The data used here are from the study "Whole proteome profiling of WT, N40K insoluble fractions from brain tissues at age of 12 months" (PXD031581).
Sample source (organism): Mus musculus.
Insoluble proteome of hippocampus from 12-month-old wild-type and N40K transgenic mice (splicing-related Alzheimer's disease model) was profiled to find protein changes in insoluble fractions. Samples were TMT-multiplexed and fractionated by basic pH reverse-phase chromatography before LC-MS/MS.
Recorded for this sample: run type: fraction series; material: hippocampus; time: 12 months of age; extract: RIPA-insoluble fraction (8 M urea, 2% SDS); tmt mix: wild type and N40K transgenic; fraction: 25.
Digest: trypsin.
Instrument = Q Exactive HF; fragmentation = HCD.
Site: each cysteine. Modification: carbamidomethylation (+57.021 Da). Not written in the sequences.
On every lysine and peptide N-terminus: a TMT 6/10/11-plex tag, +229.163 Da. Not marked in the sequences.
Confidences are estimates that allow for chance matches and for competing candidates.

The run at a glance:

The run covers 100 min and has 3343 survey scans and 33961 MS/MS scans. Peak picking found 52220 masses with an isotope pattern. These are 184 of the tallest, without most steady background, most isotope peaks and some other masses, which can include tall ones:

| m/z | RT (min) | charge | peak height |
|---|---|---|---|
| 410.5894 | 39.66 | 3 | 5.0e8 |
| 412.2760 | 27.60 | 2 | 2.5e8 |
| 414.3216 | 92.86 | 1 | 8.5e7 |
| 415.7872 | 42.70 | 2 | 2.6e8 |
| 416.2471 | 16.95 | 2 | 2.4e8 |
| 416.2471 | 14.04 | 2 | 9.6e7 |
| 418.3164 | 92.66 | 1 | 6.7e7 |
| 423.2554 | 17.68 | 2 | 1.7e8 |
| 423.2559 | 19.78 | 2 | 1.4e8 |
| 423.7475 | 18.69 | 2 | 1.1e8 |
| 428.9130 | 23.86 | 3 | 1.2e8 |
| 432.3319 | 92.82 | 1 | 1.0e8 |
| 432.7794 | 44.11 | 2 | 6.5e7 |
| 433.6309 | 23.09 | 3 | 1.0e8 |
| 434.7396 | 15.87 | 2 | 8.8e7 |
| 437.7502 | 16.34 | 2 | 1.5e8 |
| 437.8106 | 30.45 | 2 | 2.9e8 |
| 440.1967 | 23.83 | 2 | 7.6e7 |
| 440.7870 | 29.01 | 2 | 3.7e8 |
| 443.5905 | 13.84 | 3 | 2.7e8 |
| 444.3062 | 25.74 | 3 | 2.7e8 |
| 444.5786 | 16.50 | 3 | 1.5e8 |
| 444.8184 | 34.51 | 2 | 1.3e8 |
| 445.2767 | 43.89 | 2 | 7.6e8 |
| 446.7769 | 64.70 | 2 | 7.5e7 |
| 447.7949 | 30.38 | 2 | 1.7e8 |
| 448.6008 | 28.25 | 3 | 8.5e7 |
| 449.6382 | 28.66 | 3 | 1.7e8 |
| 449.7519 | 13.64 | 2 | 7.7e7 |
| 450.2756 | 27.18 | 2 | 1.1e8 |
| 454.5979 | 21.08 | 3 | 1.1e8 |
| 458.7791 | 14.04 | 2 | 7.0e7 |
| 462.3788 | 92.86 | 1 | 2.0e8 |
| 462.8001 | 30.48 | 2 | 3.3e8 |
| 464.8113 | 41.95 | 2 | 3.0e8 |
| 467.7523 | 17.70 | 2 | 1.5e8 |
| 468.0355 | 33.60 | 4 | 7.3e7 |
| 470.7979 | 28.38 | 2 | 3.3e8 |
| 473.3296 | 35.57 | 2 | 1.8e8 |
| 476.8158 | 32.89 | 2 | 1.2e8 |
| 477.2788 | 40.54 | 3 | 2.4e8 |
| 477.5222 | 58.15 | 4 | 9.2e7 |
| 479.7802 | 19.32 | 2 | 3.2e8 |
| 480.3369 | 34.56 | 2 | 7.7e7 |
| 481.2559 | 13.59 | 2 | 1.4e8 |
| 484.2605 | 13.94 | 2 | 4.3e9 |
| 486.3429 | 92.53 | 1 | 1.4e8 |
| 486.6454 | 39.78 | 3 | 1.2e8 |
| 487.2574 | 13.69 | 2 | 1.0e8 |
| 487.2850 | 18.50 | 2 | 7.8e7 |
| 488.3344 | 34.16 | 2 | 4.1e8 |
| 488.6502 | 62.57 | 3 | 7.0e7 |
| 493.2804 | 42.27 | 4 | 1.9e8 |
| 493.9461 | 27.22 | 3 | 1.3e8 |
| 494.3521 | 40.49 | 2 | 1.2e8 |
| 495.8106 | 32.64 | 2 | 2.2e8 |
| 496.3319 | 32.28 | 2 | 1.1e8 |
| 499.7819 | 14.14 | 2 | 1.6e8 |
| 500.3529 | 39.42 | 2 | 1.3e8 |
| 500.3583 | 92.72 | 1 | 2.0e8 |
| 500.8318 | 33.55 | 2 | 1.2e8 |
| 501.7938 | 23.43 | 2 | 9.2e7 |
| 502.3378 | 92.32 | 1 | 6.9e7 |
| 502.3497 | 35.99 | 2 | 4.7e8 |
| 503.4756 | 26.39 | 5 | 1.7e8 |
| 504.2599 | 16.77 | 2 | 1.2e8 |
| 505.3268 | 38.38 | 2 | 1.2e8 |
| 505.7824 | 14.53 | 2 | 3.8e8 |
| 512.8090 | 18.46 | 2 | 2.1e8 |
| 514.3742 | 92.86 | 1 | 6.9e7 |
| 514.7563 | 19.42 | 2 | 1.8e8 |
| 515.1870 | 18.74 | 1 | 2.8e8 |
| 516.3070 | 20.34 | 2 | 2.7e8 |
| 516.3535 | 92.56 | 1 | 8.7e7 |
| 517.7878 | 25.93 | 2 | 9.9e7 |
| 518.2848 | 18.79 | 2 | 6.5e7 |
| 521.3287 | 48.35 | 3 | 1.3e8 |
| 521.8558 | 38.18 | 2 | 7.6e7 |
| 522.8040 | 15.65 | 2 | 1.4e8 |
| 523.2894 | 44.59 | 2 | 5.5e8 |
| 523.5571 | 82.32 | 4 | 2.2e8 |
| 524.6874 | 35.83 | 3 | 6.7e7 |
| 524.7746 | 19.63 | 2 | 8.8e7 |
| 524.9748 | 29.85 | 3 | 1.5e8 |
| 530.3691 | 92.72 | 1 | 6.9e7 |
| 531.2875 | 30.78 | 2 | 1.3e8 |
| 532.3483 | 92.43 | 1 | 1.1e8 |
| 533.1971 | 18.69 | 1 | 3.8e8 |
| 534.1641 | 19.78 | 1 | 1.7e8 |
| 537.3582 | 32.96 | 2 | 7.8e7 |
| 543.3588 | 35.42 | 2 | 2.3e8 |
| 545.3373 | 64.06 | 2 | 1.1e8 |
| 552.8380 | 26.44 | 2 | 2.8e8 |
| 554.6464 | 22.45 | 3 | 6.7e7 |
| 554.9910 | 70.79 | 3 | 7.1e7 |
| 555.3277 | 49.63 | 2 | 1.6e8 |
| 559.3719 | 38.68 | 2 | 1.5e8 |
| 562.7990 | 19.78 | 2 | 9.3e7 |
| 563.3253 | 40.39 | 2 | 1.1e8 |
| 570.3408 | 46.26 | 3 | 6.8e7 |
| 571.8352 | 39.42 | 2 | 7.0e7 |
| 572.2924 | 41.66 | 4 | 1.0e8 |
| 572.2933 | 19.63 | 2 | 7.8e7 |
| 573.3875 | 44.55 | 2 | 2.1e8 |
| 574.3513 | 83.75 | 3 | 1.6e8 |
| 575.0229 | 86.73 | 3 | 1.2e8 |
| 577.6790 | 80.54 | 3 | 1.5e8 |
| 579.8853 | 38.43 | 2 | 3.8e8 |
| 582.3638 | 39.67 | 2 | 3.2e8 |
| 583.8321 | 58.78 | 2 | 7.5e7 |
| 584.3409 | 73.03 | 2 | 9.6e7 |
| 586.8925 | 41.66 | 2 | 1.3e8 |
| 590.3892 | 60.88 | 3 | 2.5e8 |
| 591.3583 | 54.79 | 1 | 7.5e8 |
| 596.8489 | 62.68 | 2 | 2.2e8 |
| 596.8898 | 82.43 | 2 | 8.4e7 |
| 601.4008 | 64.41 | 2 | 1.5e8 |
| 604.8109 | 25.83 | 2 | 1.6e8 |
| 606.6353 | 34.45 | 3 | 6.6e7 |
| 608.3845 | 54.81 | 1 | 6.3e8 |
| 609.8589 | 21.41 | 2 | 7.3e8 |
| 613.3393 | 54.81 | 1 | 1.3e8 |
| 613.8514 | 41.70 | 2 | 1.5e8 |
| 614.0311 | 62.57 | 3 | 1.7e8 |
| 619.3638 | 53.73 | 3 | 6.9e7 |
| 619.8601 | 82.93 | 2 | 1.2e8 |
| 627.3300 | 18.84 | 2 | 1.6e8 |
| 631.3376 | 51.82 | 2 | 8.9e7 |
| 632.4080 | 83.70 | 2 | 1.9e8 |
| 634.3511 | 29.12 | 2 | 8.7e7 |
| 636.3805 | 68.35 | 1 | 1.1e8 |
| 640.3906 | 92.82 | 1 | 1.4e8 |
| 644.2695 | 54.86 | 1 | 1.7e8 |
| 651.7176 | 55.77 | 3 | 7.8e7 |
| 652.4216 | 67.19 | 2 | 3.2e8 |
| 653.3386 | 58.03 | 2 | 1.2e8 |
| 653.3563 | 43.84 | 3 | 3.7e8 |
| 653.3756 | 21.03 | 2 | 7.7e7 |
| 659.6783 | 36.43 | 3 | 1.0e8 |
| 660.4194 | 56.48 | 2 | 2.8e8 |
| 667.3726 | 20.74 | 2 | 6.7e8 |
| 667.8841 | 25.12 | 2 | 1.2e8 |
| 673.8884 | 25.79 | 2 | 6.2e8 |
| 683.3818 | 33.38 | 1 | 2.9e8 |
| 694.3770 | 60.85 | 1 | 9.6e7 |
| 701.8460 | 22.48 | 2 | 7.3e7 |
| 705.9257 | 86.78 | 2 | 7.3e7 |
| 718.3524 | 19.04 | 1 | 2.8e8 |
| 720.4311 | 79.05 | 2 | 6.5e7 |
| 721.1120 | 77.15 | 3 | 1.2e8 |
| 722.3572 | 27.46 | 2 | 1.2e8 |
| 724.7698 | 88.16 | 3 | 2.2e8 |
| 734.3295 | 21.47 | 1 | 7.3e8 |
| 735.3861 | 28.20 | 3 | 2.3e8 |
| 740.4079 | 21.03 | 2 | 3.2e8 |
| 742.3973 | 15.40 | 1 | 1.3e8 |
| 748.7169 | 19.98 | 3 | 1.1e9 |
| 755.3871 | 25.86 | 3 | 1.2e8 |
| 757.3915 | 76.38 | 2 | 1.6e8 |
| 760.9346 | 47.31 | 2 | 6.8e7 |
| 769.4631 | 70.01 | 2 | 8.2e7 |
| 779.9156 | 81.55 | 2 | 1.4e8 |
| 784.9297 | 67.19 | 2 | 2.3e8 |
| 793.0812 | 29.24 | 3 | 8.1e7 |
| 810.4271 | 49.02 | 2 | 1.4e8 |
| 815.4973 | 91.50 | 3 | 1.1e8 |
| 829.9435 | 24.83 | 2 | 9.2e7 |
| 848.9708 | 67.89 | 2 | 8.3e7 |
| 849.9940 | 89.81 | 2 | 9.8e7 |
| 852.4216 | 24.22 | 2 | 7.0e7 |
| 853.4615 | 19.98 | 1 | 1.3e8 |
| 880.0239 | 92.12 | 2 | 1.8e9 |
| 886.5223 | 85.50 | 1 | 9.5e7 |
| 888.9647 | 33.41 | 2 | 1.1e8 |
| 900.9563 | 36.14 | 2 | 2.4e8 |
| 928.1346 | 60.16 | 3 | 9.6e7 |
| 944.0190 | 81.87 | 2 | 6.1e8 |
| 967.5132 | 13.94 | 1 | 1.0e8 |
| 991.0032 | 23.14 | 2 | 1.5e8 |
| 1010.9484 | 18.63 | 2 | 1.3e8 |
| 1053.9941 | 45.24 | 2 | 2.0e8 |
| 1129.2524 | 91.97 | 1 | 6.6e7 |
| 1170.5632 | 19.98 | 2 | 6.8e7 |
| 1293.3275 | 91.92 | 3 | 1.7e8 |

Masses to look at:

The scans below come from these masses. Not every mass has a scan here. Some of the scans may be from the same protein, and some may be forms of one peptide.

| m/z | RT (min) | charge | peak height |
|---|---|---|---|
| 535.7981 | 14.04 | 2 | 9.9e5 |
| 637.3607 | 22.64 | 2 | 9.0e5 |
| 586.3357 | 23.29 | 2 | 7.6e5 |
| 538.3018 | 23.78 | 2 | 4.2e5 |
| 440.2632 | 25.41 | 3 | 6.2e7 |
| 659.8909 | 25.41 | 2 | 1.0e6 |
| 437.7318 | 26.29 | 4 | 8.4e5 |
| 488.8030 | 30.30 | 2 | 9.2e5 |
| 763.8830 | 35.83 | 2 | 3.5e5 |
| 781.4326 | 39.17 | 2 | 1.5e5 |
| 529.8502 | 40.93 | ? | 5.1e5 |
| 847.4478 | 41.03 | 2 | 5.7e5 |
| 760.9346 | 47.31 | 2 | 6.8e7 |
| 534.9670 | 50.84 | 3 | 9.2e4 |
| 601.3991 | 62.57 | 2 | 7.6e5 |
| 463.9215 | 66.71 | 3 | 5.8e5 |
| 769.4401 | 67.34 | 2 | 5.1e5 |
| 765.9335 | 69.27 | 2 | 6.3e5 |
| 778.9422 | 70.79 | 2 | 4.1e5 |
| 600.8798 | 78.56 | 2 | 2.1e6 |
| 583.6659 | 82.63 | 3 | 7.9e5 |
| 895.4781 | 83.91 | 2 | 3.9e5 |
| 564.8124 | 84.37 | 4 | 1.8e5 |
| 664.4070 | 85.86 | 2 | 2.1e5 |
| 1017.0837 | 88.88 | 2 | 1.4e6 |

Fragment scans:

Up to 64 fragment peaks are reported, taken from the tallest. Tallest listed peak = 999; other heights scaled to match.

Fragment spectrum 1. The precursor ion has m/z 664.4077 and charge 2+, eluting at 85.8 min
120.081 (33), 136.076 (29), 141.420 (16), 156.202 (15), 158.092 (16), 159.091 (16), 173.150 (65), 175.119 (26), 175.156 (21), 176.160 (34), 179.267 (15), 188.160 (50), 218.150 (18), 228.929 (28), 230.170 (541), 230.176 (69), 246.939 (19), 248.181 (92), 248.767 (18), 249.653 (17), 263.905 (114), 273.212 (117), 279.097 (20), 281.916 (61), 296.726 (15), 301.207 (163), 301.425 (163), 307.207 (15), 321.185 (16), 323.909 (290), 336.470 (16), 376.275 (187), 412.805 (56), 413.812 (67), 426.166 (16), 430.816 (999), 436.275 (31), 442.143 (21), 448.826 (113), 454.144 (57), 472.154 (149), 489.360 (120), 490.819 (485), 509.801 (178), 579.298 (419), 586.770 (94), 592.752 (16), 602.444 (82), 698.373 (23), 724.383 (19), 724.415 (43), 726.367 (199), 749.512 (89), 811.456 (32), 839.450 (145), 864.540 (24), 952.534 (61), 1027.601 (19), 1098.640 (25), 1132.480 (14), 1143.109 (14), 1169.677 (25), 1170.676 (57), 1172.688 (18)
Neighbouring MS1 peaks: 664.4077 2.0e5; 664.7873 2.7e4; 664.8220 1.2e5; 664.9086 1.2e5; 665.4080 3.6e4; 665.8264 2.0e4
Ions assigned: 120.08 imm F; 136.08 imm Y; 230.17 tag ion; 273.21 a1; 301.21 b1; 376.28 y1; 426.17 int. YDF; 436.28 a2; 489.36 y2; 579.30 b3; 602.44 y3; 698.37 a4; 726.37 b4; 749.51 y4; 811.46 a5; 839.45 b5; 864.54 y5; 952.53 b6; 1027.60 y6
Peptide matches: {"AYDFLLK": "99%"}

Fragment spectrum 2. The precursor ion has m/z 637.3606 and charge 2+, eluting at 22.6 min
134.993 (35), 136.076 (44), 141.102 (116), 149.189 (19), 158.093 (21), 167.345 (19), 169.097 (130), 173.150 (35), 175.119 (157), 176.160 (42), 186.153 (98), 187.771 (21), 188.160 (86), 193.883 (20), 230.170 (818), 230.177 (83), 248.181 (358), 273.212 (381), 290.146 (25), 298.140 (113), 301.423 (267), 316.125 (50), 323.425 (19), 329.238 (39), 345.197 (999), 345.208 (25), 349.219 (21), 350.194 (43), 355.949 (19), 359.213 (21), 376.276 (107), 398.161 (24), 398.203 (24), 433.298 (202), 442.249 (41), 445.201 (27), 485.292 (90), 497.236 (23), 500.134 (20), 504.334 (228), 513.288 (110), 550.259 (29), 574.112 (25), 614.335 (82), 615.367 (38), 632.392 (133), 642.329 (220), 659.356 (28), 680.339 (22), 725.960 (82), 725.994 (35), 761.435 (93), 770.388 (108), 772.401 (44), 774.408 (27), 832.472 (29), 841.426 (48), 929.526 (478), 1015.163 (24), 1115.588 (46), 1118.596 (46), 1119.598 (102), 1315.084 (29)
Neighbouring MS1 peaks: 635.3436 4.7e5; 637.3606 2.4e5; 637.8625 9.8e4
Ions assigned: 141.10 int. PA-CO; 169.10 int. PA; 230.17 tag ion; 298.14 int. PAE; 345.20 b1; 376.28 y1; 433.30 y2; 442.25 b2; 485.29 a3; 497.24 int. PAEQA; 504.33 y3; 513.29 b3; 614.34 a4; 615.37 y4-NH3; 632.39 y4; 642.33 b4; 761.44 y5; 770.39 b5; 832.47 y6; 841.43 b6; 929.53 y7
Peptide matches: {"DPAEQAGK": "99%"}

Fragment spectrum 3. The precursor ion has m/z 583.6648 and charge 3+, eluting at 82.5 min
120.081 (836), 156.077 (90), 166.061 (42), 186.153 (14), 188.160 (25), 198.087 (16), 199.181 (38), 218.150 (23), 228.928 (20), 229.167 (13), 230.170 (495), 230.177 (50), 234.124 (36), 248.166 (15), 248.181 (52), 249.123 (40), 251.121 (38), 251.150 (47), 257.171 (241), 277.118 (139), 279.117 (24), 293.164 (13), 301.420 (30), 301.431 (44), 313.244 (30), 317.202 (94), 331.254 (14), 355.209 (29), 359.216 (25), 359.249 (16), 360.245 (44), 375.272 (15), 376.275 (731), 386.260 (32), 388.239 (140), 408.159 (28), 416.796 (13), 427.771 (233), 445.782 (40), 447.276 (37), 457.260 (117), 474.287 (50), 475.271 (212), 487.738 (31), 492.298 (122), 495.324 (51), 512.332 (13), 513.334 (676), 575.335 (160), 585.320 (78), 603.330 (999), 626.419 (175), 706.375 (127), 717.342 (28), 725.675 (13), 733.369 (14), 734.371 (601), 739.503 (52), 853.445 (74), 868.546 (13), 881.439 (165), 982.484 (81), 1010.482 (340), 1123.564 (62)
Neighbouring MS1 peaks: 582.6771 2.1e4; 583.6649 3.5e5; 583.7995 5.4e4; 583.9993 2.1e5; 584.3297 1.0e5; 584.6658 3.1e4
Ions assigned: 120.08 imm F; 230.17 tag ion; 249.12 int. FE-CO; 251.12 int. MF-CO; 251.15 int. IH; 257.17 y2 2+; 277.12 int. FE; 279.12 int. MF; 317.20 b1; 359.25 y1-NH3; 360.25 a2; 376.28 y1; 388.24 b2; 408.16 int. MFE; 447.28 a3; 457.26 b3-H2O; 475.27 b3; 495.32 y2-H2O; 513.33 y2; 575.34 a4; 585.32 b4-H2O; 603.33 b4; 626.42 y3; 706.38 a5; 717.34 b5-NH3; 734.37 b5; 739.50 y4; 853.45 a6; 868.55 y5; 881.44 b6; 982.48 a7; 1010.48 b7; 1123.56 b8
Peptide matches: {"SASQMFELIHK": "99%"}

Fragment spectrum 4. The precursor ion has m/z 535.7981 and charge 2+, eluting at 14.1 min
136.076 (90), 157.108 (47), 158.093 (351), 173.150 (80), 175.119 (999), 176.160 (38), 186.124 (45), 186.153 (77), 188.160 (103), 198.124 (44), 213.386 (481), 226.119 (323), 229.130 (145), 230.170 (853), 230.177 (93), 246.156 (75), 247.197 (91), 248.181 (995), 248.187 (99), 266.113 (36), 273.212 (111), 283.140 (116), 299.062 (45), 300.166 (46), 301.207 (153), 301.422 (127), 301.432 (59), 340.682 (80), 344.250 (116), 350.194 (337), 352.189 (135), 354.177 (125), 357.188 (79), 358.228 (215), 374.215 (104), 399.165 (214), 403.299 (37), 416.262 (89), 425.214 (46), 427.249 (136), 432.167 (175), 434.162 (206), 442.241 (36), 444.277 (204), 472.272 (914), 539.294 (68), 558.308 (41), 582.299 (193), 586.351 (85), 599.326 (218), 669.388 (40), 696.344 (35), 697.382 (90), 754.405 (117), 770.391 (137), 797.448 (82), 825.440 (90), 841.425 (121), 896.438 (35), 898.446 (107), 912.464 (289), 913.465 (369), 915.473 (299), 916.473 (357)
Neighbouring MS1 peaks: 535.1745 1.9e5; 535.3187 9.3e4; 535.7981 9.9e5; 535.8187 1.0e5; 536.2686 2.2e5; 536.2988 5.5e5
Ions assigned: 157.11 y1-H2O; 158.09 y1-NH3; 175.12 y1; 229.13 y2-NH3; 230.17 tag ion; 246.16 y2; 273.21 a1; 283.14 int. PQG; 300.17 y6 2+; 301.21 b1; 354.18 int. PQGA; 357.19 y7 2+; 358.23 b2; 374.22 y4; 425.21 int. PQGAA; 444.28 a3; 472.27 b3; 582.30 y6-NH3; 599.33 y6; 669.39 a5; 696.34 y7-NH3; 697.38 b5; 754.41 b6; 770.39 y8; 797.45 a7; 825.44 b7
Peptide matches: {"AGNPQGAAR": "99%"}

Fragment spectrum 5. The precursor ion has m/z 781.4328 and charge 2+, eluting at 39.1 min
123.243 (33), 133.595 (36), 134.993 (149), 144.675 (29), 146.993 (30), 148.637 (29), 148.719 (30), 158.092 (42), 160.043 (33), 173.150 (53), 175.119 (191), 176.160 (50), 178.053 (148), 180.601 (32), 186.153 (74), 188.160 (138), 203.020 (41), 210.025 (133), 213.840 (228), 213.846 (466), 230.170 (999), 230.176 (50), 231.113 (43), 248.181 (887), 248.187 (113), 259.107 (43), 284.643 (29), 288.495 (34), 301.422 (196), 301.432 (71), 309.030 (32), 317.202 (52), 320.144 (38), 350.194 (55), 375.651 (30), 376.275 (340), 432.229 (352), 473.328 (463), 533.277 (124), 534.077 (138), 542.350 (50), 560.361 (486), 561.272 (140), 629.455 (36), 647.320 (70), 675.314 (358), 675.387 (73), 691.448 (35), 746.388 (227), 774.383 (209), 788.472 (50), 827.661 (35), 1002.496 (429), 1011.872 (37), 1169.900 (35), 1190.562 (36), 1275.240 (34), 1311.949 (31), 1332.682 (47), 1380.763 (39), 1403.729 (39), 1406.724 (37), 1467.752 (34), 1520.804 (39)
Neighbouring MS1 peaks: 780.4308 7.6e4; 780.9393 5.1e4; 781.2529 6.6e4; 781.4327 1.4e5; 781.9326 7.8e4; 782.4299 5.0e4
Ions assigned: 230.17 tag ion; 317.20 b1; 376.28 y1; 432.23 b2; 473.33 y2; 533.28 a3; 542.35 y3-H2O; 560.36 y3; 561.27 b3; 647.32 a4; 675.31 b4; 675.39 y4; 746.39 a5; 774.38 b5; 788.47 y5; 1002.50 b7
Peptide matches: {"SDENVLDSPK": "90%"}

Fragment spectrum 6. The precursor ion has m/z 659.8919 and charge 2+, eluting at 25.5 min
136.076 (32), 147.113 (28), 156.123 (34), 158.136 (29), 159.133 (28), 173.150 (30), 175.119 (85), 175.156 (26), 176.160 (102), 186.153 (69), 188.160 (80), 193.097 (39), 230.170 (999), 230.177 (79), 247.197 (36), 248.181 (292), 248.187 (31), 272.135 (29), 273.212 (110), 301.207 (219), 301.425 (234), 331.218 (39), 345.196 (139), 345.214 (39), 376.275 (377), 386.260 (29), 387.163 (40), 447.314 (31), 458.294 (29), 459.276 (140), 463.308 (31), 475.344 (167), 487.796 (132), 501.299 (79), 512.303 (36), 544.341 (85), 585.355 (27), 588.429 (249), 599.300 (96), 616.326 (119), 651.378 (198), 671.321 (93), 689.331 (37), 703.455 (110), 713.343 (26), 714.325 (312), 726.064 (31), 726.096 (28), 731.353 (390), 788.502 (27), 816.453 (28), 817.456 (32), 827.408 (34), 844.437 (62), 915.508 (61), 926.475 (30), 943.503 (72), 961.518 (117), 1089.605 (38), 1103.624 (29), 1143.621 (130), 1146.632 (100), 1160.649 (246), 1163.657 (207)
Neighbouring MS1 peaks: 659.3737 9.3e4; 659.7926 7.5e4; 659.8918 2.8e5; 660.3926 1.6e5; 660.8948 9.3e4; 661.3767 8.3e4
Ions assigned: 230.17 tag ion; 345.20 b1; 376.28 y1; 387.16 int. RDD; 475.34 y2; 487.80 y6 2+; 501.30 b2; 588.43 y3; 599.30 b3-NH3; 616.33 b3; 651.38 precursor-NH3 2+; 703.46 y4; 713.34 b4-H2O; 714.33 b4-NH3; 731.35 b4; 827.41 b5-NH3; 844.44 b5; 915.51 a6; 926.48 b6-NH3; 943.50 b6
Peptide matches: {"DRDDIVK": "99%"}

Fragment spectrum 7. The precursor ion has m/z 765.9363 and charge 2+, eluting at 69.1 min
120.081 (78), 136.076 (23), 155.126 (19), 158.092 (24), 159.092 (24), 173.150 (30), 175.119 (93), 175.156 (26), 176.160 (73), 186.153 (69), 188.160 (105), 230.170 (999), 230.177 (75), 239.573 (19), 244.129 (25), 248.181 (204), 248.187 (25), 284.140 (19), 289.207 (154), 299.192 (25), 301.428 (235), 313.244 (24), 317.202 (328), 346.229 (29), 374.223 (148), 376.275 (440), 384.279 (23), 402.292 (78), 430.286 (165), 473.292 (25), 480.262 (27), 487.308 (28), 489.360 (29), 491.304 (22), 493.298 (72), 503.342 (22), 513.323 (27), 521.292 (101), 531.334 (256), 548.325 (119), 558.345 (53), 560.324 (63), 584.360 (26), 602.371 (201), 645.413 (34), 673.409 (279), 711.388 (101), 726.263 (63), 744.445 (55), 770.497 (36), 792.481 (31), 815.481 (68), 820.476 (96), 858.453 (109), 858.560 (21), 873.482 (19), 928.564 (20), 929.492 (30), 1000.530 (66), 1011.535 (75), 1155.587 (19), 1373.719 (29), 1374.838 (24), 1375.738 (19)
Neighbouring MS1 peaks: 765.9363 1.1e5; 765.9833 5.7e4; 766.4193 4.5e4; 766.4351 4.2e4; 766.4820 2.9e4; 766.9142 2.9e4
Ions assigned: 120.08 imm F; 136.08 imm Y; 230.17 tag ion; 244.13 int. TAA; 289.21 a1; 317.20 b1; 376.28 y1; 402.29 a2; 430.29 b2; 473.29 y2-H2O; 491.30 y2; 503.34 a3; 513.32 b3-H2O; 531.33 b3; 548.33 y3; 584.36 b4-H2O; 602.37 b4; 645.41 a5; 673.41 b5; 711.39 y4; 792.48 a6; 820.48 b6; 858.45 y5; 929.49 y6; 1000.53 y7; 1155.59 b9
Peptide matches: {"SLTAAFYGDK": "99%"}

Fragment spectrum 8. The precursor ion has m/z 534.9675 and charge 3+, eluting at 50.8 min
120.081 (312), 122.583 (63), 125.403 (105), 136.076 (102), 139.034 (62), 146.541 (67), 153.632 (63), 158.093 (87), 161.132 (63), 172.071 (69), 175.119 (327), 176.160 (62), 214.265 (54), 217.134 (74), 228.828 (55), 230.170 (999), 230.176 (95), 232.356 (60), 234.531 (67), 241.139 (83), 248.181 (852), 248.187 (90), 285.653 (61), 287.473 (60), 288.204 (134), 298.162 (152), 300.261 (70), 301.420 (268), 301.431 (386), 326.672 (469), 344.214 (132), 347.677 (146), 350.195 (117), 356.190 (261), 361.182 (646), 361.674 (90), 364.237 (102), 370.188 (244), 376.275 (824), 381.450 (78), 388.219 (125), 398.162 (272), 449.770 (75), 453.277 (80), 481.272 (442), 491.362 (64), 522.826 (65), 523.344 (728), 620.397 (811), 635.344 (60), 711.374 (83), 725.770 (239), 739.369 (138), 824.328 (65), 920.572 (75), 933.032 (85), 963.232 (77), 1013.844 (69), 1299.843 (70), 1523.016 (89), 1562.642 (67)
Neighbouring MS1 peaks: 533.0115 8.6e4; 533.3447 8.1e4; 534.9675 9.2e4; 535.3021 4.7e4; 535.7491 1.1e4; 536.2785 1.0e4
Ions assigned: 120.08 imm F; 172.07 int. NG; 230.17 tag ion; 241.14 b2 2+; 298.16 b3 2+; 326.67 b4 2+; 344.21 b1; 361.18 b5-H2O 2+; 361.67 b5-NH3 2+; 370.19 b5 2+; 376.28 y1; 453.28 a2; 481.27 b2; 523.34 y2; 620.40 y3; 711.37 a5; 739.37 b5
Peptide matches: {"NHNGSMLPFK": "99%"}

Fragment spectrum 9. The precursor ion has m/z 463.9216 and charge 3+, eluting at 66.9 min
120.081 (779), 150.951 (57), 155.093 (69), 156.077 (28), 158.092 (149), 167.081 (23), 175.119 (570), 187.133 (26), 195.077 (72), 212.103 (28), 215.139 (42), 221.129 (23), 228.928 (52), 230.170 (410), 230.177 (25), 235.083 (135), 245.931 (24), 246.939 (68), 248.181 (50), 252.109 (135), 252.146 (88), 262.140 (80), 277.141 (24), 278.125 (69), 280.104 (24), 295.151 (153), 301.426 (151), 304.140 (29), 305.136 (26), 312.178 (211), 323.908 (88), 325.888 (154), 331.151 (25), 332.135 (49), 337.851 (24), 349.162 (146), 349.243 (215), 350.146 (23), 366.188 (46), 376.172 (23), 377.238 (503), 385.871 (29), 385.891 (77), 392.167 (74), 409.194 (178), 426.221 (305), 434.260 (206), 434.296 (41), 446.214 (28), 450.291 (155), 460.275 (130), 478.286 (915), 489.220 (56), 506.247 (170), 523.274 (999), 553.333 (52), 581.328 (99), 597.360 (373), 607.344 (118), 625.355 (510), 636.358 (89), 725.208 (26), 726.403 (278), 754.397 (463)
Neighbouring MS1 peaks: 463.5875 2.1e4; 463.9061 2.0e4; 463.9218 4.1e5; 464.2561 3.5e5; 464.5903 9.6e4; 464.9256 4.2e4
Ions assigned: 120.08 imm F; 158.09 y1-NH3; 175.12 y1; 212.10 int. PN; 230.17 tag ion; 252.11 int. NH; 262.14 y4 2+; 295.15 y2-NH3; 312.18 y2; 349.16 int. PNH; 349.24 a1; 377.24 b1; 409.19 y3-NH3; 426.22 y3; 450.29 a2; 460.28 b2-H2O; 478.29 b2; 506.25 y4-NH3; 523.27 y4; 597.36 a3; 607.34 b3-H2O; 625.36 b3; 636.36 y5; 726.40 a4; 754.40 b4
Peptide matches: {"FTFELPNHR": "99%"}

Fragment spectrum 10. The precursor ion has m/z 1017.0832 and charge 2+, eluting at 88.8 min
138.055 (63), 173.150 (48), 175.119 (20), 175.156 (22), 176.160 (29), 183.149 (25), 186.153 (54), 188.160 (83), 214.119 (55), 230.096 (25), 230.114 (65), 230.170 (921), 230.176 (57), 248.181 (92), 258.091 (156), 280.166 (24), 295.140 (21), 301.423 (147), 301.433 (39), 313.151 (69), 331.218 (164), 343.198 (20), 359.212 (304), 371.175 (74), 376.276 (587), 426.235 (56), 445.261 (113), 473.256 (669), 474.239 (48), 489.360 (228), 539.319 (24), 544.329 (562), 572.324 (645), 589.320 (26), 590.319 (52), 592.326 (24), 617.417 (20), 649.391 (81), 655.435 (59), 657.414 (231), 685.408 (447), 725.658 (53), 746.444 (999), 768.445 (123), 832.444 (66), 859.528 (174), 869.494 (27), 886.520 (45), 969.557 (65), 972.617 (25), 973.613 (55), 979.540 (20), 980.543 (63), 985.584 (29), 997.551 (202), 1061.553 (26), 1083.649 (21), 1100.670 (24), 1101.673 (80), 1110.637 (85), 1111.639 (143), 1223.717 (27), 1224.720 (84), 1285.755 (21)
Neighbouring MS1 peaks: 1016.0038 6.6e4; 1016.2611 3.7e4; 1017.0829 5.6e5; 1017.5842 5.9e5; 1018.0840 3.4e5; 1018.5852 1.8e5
Ions assigned: 214.12 int. NV; 230.10 int. PC-CO; 230.11 int. TQ; 230.17 tag ion; 258.09 int. PC; 331.22 a1; 343.20 int. TQI; 359.21 b1; 371.18 int. LPC; 376.28 y1; 445.26 a2; 473.26 b2; 474.24 int. NVIM[+15.9949]; 489.36 y2; 544.33 a3; 572.32 b3; 649.39 y3; 657.41 a4; 685.41 b4; 746.44 y4; 768.45 b5-CH4SO; 832.44 b5; 859.53 y5; 869.49 b6-CH4SO; 972.62 y6; 997.55 b7-CH4SO; 1061.55 b7; 1083.65 y7-NH3; 1100.67 y7; 1110.64 b8-CH4SO; 1223.72 b9-CH4SO
Peptide matches: {"ENVIM[+15.9949]TQILPCIK": "99%"}

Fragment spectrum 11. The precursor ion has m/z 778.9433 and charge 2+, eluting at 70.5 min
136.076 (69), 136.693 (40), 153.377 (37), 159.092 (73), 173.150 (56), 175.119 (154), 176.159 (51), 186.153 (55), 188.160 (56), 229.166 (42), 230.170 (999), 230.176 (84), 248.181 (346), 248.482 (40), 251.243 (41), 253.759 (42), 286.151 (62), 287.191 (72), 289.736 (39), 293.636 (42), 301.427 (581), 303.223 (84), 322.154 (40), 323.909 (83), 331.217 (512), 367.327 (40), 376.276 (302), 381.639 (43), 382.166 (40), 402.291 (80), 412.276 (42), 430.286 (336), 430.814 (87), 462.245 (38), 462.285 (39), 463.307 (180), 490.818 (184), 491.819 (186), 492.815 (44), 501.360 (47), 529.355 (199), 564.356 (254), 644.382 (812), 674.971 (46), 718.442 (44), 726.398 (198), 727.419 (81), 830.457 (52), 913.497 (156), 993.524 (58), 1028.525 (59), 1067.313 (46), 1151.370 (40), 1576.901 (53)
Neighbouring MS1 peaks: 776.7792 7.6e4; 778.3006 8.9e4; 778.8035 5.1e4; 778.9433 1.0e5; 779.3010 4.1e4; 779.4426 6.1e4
Ions assigned: 136.08 imm Y; 159.09 imm W; 230.17 tag ion; 303.22 a1; 331.22 b1; 376.28 y1; 402.29 a2; 412.28 b2-H2O; 430.29 b2; 463.31 y2; 501.36 a3; 529.36 b3; 564.36 y3; 644.38 b4; 727.42 y4; 830.46 b5; 913.50 y5; 993.52 b6; 1028.53 y6
Peptide matches: {"TVVDWYTSK": "99%"}

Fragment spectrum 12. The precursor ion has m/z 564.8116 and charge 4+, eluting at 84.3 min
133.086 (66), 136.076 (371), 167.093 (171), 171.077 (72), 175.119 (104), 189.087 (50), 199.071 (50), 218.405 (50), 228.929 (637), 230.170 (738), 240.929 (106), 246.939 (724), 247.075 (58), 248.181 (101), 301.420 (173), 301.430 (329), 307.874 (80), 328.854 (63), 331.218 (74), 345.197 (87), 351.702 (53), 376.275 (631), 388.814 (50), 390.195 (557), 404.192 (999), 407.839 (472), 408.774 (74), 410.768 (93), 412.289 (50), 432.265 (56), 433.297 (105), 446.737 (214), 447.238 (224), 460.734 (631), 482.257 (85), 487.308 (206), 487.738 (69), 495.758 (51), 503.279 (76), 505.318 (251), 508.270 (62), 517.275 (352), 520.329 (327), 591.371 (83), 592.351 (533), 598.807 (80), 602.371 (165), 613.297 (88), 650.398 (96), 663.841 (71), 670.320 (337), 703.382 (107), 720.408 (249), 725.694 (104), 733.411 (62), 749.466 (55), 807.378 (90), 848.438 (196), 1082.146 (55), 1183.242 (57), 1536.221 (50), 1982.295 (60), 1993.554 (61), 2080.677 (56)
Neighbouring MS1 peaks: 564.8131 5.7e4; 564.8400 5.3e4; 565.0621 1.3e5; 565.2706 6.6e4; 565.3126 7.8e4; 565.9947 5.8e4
Ions assigned: 136.08 imm Y; 230.17 tag ion; 345.20 b1; 351.70 y4-H2O 2+; 376.28 y1; 404.19 b5 2+; 460.73 b6 2+; 482.26 b2; 487.31 y2-H2O; 505.32 y2; 508.27 b7-H2O 2+; 517.28 b7 2+; 592.35 y3; 598.81 b8 2+; 613.30 b3; 670.32 b4; 703.38 y4-NH3; 720.41 y4; 807.38 b5
Peptide matches: {"DHMGHLLYQLVQSEK": "99%"}

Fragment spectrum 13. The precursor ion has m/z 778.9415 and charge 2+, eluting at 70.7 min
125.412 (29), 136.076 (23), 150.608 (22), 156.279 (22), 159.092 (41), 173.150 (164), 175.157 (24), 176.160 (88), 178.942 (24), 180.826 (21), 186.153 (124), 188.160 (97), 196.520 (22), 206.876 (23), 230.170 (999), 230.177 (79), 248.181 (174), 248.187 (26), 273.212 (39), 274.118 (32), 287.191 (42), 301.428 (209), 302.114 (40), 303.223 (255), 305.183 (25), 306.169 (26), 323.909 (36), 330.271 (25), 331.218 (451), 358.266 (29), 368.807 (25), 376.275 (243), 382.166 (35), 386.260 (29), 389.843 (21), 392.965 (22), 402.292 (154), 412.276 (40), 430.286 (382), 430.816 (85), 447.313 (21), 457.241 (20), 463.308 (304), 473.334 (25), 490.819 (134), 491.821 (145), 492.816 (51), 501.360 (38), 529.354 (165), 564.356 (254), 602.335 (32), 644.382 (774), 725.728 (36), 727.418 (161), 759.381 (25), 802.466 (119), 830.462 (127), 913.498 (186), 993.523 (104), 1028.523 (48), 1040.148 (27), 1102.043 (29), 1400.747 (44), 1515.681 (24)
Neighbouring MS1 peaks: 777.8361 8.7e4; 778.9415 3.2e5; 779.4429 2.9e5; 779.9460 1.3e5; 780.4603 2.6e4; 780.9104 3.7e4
The same precursor as scan 11 and at about the same time. The peaks in common include that scan's b5, b6, y1, y2, y3, y4, y5 and y6.
Ions assigned: 136.08 imm Y; 159.09 imm W; 230.17 tag ion; 274.12 int. DW-CO; 302.11 int. DW; 303.22 a1; 331.22 b1; 358.27 y1-H2O; 376.28 y1; 402.29 a2; 412.28 b2-H2O; 430.29 b2; 463.31 y2; 501.36 a3; 529.35 b3; 564.36 y3; 644.38 b4; 727.42 y4; 802.47 a5; 830.46 b5; 913.50 y5; 993.52 b6; 1028.52 y6
Peptide matches: {"TVVDWYTSK": "99%"}

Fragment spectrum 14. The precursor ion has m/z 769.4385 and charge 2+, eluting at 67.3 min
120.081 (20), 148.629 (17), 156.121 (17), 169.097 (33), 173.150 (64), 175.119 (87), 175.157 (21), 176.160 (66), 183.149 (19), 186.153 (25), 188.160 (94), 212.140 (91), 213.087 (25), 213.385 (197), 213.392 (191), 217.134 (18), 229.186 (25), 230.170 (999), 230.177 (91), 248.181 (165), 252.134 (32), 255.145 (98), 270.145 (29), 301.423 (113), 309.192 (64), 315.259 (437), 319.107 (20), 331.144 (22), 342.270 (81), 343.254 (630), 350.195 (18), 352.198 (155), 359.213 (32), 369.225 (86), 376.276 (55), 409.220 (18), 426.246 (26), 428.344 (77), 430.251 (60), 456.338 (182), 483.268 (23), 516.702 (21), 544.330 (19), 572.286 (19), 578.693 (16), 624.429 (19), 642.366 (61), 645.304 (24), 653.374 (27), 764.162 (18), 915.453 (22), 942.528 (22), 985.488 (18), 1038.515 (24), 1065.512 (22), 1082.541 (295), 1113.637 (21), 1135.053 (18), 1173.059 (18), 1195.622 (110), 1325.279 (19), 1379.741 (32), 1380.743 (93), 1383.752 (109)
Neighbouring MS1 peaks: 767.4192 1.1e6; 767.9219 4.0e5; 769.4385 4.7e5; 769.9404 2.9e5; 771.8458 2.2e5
Ions assigned: 169.10 int. PA; 175.12 y1; 230.17 tag ion; 252.13 int. GPP; 255.15 y2-NH3; 270.15 int. PAT; 315.26 a1; 319.11 int. TCG; 331.14 int. CGL; 343.25 b1; 352.20 y3-NH3; 369.23 y3; 409.22 y4-NH3; 426.25 y4; 428.34 a2; 456.34 b2; 483.27 y5; 624.43 b4; 653.37 y7; 942.53 b7; 985.49 y10; 1065.51 y11-NH3; 1082.54 y11; 1195.62 y12
Peptide matches: {"ILPATCGLGGPPR": "99%"}

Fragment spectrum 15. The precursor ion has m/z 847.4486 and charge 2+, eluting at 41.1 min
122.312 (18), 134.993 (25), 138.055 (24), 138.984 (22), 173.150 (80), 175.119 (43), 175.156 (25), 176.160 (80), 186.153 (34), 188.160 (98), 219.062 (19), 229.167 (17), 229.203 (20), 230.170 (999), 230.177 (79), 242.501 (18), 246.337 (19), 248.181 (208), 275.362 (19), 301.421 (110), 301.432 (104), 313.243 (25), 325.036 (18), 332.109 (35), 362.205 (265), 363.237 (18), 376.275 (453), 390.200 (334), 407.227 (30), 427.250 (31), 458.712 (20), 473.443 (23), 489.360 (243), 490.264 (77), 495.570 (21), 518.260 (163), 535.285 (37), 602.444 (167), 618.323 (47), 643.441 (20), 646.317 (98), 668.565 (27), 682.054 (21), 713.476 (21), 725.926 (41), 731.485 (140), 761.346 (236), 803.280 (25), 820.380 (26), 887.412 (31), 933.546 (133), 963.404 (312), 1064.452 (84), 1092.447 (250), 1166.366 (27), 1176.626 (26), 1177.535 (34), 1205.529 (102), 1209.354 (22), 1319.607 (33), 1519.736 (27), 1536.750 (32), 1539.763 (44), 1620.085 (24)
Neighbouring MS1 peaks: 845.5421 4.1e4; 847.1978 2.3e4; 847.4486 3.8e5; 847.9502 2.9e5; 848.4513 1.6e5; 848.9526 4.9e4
Ions assigned: 230.17 tag ion; 332.11 int. SDE; 362.21 a1; 376.28 y1; 390.20 b1; 489.36 y2; 490.26 a2; 518.26 b2; 602.44 y3; 618.32 a3; 646.32 b3; 713.48 y4-H2O; 731.49 y4; 761.35 b4; 933.55 y6; 963.40 b6; 1064.45 a7; 1092.45 b7; 1176.63 y8; 1177.54 a8; 1205.53 b8
Peptide matches: {"CQQDSDELLK": "99%"}

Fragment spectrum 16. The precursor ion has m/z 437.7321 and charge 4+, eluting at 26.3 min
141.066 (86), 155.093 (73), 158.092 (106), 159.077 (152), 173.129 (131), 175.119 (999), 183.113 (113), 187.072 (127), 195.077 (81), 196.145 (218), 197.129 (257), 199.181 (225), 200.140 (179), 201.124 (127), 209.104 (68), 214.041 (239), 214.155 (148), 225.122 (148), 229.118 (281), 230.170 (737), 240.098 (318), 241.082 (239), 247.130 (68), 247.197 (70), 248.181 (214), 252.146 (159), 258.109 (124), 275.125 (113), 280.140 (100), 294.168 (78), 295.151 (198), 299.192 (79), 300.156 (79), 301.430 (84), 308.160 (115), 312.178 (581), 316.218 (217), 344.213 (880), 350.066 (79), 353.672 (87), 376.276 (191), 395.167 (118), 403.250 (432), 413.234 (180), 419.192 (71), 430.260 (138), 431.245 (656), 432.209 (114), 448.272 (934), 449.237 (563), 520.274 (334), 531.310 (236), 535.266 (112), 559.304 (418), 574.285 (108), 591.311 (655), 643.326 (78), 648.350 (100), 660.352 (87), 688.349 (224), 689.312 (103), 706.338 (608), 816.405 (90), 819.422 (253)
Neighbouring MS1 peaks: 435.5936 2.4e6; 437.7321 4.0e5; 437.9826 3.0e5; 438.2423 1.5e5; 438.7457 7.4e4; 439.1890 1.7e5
Ions assigned: 158.09 y1-NH3; 159.08 int. DA-CO; 175.12 y1; 187.07 int. DA; 201.12 int. LD-CO; 209.10 int. AH; 225.12 y3 2+; 229.12 int. LD; 230.17 tag ion; 240.10 int. QE-H2O; 247.13 int. HH-CO; 258.11 int. QE; 275.13 int. HH; 280.14 int. AAH; 294.17 y2-H2O; 295.15 y2-NH3; 300.16 int. LDA; 312.18 y2; 316.22 a1; 344.21 b1; 353.67 y6 2+; 395.17 int. DAAH; 403.25 a2; 413.23 b2-H2O; 431.25 b2; 432.21 y3-NH3; 449.24 y3; 520.27 y4; 531.31 a3; 559.30 b3; 574.29 y5-NH3; 591.31 y5; 660.35 a4; 688.35 b4; 689.31 y6-NH3; 706.34 y6; 816.41 b5; 819.42 y7
Peptide matches: {"NSQEQLLDAAHHR": "99%"}

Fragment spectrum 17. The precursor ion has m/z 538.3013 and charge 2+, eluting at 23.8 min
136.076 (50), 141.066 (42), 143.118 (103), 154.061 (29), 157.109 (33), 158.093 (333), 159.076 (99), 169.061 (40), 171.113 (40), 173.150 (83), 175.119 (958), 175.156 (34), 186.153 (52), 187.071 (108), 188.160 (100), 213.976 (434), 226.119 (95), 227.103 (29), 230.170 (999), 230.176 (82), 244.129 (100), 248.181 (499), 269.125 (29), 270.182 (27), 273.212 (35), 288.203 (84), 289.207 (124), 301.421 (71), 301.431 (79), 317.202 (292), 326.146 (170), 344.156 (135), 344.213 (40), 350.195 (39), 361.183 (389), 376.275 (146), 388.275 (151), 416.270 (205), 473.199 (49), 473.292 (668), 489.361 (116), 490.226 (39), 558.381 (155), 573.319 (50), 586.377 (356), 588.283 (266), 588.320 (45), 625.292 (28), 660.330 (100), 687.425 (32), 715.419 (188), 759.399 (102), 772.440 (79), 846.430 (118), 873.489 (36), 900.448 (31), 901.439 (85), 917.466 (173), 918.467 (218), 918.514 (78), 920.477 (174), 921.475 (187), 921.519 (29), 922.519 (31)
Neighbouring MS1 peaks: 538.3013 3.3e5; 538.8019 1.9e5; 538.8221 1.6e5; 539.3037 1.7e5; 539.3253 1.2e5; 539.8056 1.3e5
Ions assigned: 143.12 int. GI-CO; 157.11 y1-H2O; 158.09 y1-NH3; 159.08 int. EG-CO; 169.06 int. EG-H2O; 171.11 int. GI; 175.12 y1; 187.07 int. EG; 230.17 tag ion; 270.18 int. VGI; 289.21 a1; 317.20 b1; 344.16 y3-NH3; 361.18 y3; 388.28 a2; 416.27 b2; 473.20 y4-NH3; 473.29 b3; 490.23 y4; 558.38 a4; 586.38 b4; 660.33 y6; 687.43 a5; 715.42 b5; 759.40 y7; 772.44 b6
Peptide matches: {"SVGIEGER": "99%"}

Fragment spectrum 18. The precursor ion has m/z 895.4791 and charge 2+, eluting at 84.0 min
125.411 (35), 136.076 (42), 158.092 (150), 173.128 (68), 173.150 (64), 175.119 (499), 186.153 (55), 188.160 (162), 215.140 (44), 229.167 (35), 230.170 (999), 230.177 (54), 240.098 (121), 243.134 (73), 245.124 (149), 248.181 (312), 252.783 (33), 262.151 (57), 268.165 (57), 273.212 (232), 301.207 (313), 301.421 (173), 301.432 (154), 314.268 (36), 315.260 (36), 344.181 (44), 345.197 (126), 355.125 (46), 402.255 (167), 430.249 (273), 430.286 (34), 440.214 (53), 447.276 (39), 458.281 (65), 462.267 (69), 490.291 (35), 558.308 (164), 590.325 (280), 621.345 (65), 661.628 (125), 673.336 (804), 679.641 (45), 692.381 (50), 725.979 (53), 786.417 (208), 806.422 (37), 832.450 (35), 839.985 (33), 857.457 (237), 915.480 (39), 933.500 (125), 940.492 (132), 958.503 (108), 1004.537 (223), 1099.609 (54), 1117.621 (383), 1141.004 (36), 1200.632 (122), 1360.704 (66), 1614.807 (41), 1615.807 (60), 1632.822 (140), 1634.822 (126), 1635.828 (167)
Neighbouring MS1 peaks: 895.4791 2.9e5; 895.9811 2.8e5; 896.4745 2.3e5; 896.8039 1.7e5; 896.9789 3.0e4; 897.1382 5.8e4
Ions assigned: 158.09 y1-NH3; 175.12 y1; 215.14 int. TL; 230.17 tag ion; 243.13 int. LE; 245.12 y2-NH3; 262.15 y2; 273.21 a1; 301.21 b1; 344.18 int. TLE; 402.26 a2; 430.25 b2; 462.27 y4; 558.31 b3; 590.33 y5; 673.34 b4; 786.42 b5; 832.45 y7; 857.46 b6; 933.50 y8; 940.49 b7-H2O; 958.50 b7; 1004.54 y9; 1099.61 y10-H2O; 1117.62 y10; 1200.63 b9; 1360.70 y12
Peptide matches: {"AEQDIATLEQSISR": "99%"}

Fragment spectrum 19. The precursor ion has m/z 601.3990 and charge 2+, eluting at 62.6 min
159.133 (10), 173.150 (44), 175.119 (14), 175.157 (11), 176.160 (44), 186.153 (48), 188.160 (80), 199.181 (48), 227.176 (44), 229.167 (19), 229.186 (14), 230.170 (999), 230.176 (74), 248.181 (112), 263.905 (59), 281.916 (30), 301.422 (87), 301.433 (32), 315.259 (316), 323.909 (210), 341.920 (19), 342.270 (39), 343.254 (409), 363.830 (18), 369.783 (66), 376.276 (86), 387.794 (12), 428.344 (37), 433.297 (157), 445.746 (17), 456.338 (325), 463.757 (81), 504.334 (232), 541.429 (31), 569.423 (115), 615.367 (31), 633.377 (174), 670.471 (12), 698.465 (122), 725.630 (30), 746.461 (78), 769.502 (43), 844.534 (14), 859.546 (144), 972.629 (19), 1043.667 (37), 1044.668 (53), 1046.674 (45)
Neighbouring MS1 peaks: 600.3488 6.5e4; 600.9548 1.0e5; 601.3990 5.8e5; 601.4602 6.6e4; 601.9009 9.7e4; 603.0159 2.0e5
Ions assigned: 199.18 int. LI-CO; 227.18 int. LI; 230.17 tag ion; 315.26 a1; 343.25 b1; 376.28 y1; 428.34 a2; 433.30 y2; 456.34 b2; 504.33 y3; 541.43 a3; 569.42 b3; 615.37 y4-H2O; 633.38 y4; 670.47 a4; 698.47 b4; 746.46 y5; 769.50 b5; 859.55 y6
Peptide matches: {"ILIEAGK": "99%"}

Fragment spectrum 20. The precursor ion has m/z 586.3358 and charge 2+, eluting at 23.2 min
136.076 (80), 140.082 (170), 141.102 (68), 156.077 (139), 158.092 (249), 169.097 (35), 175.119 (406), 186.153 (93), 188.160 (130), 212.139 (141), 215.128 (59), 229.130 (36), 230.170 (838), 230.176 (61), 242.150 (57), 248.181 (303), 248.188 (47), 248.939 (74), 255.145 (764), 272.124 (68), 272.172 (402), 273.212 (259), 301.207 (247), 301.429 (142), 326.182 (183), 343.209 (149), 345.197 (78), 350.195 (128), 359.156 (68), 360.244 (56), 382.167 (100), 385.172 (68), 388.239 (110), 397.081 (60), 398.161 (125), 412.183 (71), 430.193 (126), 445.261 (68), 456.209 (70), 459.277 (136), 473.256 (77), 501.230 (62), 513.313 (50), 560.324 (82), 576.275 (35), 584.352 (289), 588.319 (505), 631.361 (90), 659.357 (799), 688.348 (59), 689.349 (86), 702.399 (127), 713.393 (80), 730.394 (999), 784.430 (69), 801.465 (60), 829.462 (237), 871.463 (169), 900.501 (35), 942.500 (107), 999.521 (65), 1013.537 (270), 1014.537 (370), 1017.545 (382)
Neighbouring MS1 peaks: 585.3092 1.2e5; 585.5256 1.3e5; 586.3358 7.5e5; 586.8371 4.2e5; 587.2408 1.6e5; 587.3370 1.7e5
Ions assigned: 141.10 int. AP-CO; 158.09 y1-NH3; 169.10 int. AP; 175.12 y1; 230.17 tag ion; 242.15 int. AAV; 255.15 y2-NH3; 272.12 int. AEA; 272.17 y2; 273.21 a1; 301.21 b1; 326.18 y3-NH3; 343.21 y3; 359.16 int. SAEA; 360.24 a2; 388.24 b2; 459.28 b3; 513.31 y5; 560.32 a4; 584.35 y6; 588.32 b4; 631.36 a5; 659.36 b5; 702.40 a6; 713.39 y7; 730.39 b6; 784.43 y8; 801.47 a7; 829.46 b7; 871.46 y9; 900.50 b8
Peptide matches: {"ASAEAAVAPR": "99%"}

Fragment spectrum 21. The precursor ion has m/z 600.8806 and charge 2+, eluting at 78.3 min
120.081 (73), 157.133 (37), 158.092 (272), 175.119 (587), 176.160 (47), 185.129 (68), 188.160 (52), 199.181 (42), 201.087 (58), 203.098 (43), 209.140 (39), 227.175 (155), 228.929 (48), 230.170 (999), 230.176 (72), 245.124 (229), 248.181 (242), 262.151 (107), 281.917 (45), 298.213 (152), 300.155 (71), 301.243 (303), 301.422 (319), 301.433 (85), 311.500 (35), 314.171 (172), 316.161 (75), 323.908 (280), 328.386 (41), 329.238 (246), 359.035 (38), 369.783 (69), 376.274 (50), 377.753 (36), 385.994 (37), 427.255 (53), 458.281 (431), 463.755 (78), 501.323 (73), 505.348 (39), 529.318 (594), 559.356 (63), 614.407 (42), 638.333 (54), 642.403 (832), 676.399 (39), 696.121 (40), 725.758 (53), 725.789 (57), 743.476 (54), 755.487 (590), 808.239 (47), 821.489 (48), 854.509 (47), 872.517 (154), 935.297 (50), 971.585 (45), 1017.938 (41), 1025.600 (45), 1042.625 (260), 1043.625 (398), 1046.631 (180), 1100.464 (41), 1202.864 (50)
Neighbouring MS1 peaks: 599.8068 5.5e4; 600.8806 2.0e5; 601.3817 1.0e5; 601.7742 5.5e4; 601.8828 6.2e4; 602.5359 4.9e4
Ions assigned: 157.13 int. AI-CO; 158.09 y1-NH3; 175.12 y1; 185.13 int. AI; 199.18 int. IL-CO; 201.09 int. EA; 227.18 int. IL; 230.17 tag ion; 245.12 y2-NH3; 262.15 y2; 298.21 int. AIL; 301.24 a1; 314.17 int. EAI; 316.16 y3-NH3; 329.24 b1; 427.26 int. EAIL; 458.28 b2; 501.32 a3; 529.32 b3; 559.36 y5; 614.41 a4; 642.40 b4; 743.48 y7; 755.49 b5; 854.51 y8-H2O; 872.52 y8
Peptide matches: {"VEAILLASR": "99%"}

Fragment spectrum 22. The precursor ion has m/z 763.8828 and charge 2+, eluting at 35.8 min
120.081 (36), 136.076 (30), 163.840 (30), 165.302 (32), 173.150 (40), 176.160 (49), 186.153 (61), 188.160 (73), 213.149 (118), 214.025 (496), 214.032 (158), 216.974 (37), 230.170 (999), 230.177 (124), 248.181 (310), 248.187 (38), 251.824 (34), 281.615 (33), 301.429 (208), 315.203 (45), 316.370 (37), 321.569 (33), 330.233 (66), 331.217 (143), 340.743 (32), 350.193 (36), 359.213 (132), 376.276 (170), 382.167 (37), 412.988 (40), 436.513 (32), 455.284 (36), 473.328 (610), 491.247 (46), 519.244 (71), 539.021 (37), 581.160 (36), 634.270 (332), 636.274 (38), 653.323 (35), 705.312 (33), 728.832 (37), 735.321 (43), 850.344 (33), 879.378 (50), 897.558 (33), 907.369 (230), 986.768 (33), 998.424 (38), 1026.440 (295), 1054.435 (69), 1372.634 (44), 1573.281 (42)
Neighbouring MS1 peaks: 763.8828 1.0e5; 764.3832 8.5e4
Ions assigned: 120.08 imm F; 230.17 tag ion; 331.22 a1; 359.21 b1; 376.28 y1; 473.33 y2; 491.25 a2; 519.24 b2; 634.27 b3; 850.34 b5; 907.37 b6; 1026.44 a7; 1054.44 b7
Peptide matches: {"ECDESGFPK": "99%"}

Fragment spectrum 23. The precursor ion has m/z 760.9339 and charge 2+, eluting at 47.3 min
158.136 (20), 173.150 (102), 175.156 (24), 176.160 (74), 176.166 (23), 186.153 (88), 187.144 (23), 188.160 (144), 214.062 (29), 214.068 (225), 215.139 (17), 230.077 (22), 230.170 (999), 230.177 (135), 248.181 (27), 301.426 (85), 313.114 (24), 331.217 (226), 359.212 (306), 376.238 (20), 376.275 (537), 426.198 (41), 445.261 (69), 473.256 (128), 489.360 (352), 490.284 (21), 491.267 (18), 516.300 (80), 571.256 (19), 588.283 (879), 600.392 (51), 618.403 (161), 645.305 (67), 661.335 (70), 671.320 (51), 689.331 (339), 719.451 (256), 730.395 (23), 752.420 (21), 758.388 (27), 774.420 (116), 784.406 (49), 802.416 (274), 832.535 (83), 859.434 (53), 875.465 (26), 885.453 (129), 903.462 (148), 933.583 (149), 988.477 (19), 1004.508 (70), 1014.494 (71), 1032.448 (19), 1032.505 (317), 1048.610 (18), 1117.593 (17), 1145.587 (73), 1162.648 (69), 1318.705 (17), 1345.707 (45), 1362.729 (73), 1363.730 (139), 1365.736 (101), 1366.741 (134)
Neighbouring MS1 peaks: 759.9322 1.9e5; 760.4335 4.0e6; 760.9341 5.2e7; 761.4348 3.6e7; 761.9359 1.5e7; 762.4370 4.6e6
Ions assigned: 187.14 int. TL-CO; 215.14 int. TL; 230.08 int. ND; 230.17 tag ion; 331.22 a1; 359.21 b1; 376.28 y1; 445.26 a2; 473.26 b2; 489.36 y2; 516.30 y7-NH3 2+; 571.26 b3-NH3; 588.28 b3; 600.39 y3-H2O; 618.40 y3; 661.34 a4; 671.32 b4-H2O; 689.33 b4; 719.45 y4; 752.42 precursor-NH3 2+; 774.42 a5; 784.41 b5-H2O; 802.42 b5; 832.54 y5; 875.47 a6; 885.45 b6-H2O; 903.46 b6; 933.58 y6; 1004.51 a7; 1014.49 b7-H2O; 1032.51 b7; 1048.61 y7; 1117.59 a8; 1145.59 b8; 1162.65 y8
Peptide matches: {"ENDTLTEIK": "99%"}

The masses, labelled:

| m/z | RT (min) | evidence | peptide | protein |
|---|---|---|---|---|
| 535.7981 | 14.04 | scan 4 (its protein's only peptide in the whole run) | AGNPQGAAR | Fkbpl (rests on one peptide) |
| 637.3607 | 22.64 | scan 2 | DPAEQAGK | Eif4g3 |
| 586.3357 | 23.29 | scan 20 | ASAEAAVAPR | Ppp1r3f |
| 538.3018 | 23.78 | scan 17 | SVGIEGER | Bltp1 |
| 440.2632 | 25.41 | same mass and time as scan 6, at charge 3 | DRDDIVK | Atp2b1 |
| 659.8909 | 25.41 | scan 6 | DRDDIVK | Atp2b1 |
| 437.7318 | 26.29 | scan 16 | NSQEQLLDAAHHR | Bltp1 |
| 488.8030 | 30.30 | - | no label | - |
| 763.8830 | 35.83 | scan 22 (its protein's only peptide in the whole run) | ECDESGFPK | Vps35l (rests on one peptide) |
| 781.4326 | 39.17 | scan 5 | SDENVLDSPK | Bltp1 |
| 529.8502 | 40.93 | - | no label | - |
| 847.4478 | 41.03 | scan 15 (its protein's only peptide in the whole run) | CQQDSDELLK | Uba6 (rests on one peptide) |
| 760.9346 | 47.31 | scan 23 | ENDTLTEIK | Tmod2 |
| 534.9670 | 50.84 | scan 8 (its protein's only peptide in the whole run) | NHNGSMLPFK | Agpat1 (rests on one peptide) |
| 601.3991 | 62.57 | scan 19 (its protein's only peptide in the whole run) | ILIEAGK | Clcc1 (rests on one peptide) |
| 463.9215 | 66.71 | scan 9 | FTFELPNHR | Bltp1 |
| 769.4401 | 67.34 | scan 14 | ILPATCGLGGPPR | Ppp1r3f |
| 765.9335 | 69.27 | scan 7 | SLTAAFYGDK | Bltp1 |
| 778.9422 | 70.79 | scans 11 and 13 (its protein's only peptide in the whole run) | TVVDWYTSK | Sacs (rests on one peptide) |
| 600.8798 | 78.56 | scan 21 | VEAILLASR | Daam2 |
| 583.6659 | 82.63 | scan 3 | SASQMFELIHK | Daam2 |
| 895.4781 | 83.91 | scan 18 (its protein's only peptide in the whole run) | AEQDIATLEQSISR | Lrrfip2 (rests on one peptide) |
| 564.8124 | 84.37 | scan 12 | DHMGHLLYQLVQSEK | Eif4g3 |
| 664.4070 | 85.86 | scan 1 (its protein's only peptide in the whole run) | AYDFLLK | Rab40b (rests on one peptide) |
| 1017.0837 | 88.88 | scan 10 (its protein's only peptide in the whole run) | ENVIM[+15.9949]TQILPCIK | Ppp2r1a (rests on one peptide) |

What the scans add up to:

- Scans 2 and 12: 2 peptides of Eukaryotic translation initiation factor 4 gamma 3 (Eif4g3, Q80XI3). These scans cover residues 1269-1283 and 1548-1555 of its 1579 residues.
- Scans 3 and 21: 2 peptides of Disheveled-associated activator of morphogenesis 2 (Daam2, Q80U19). These scans cover residues 355-365 and 827-835 of its 1115 residues.
- Scans 5, 7, 9, 16 and 17: 5 peptides of Bridge-like lipid transfer protein family member 1 (Bltp1, A2AAE1). These scans cover residues 1206-1213, 1323-1332, 1348-1357, 3018-3026 and 4612-4624 of its 5005 residues.
- Scans 14 and 20: 2 peptides of Protein phosphatase 1 regulatory subunit 3F (Ppp1r3f, Q9JIG4). These scans cover residues 26-35 and 414-426 of its 799 residues.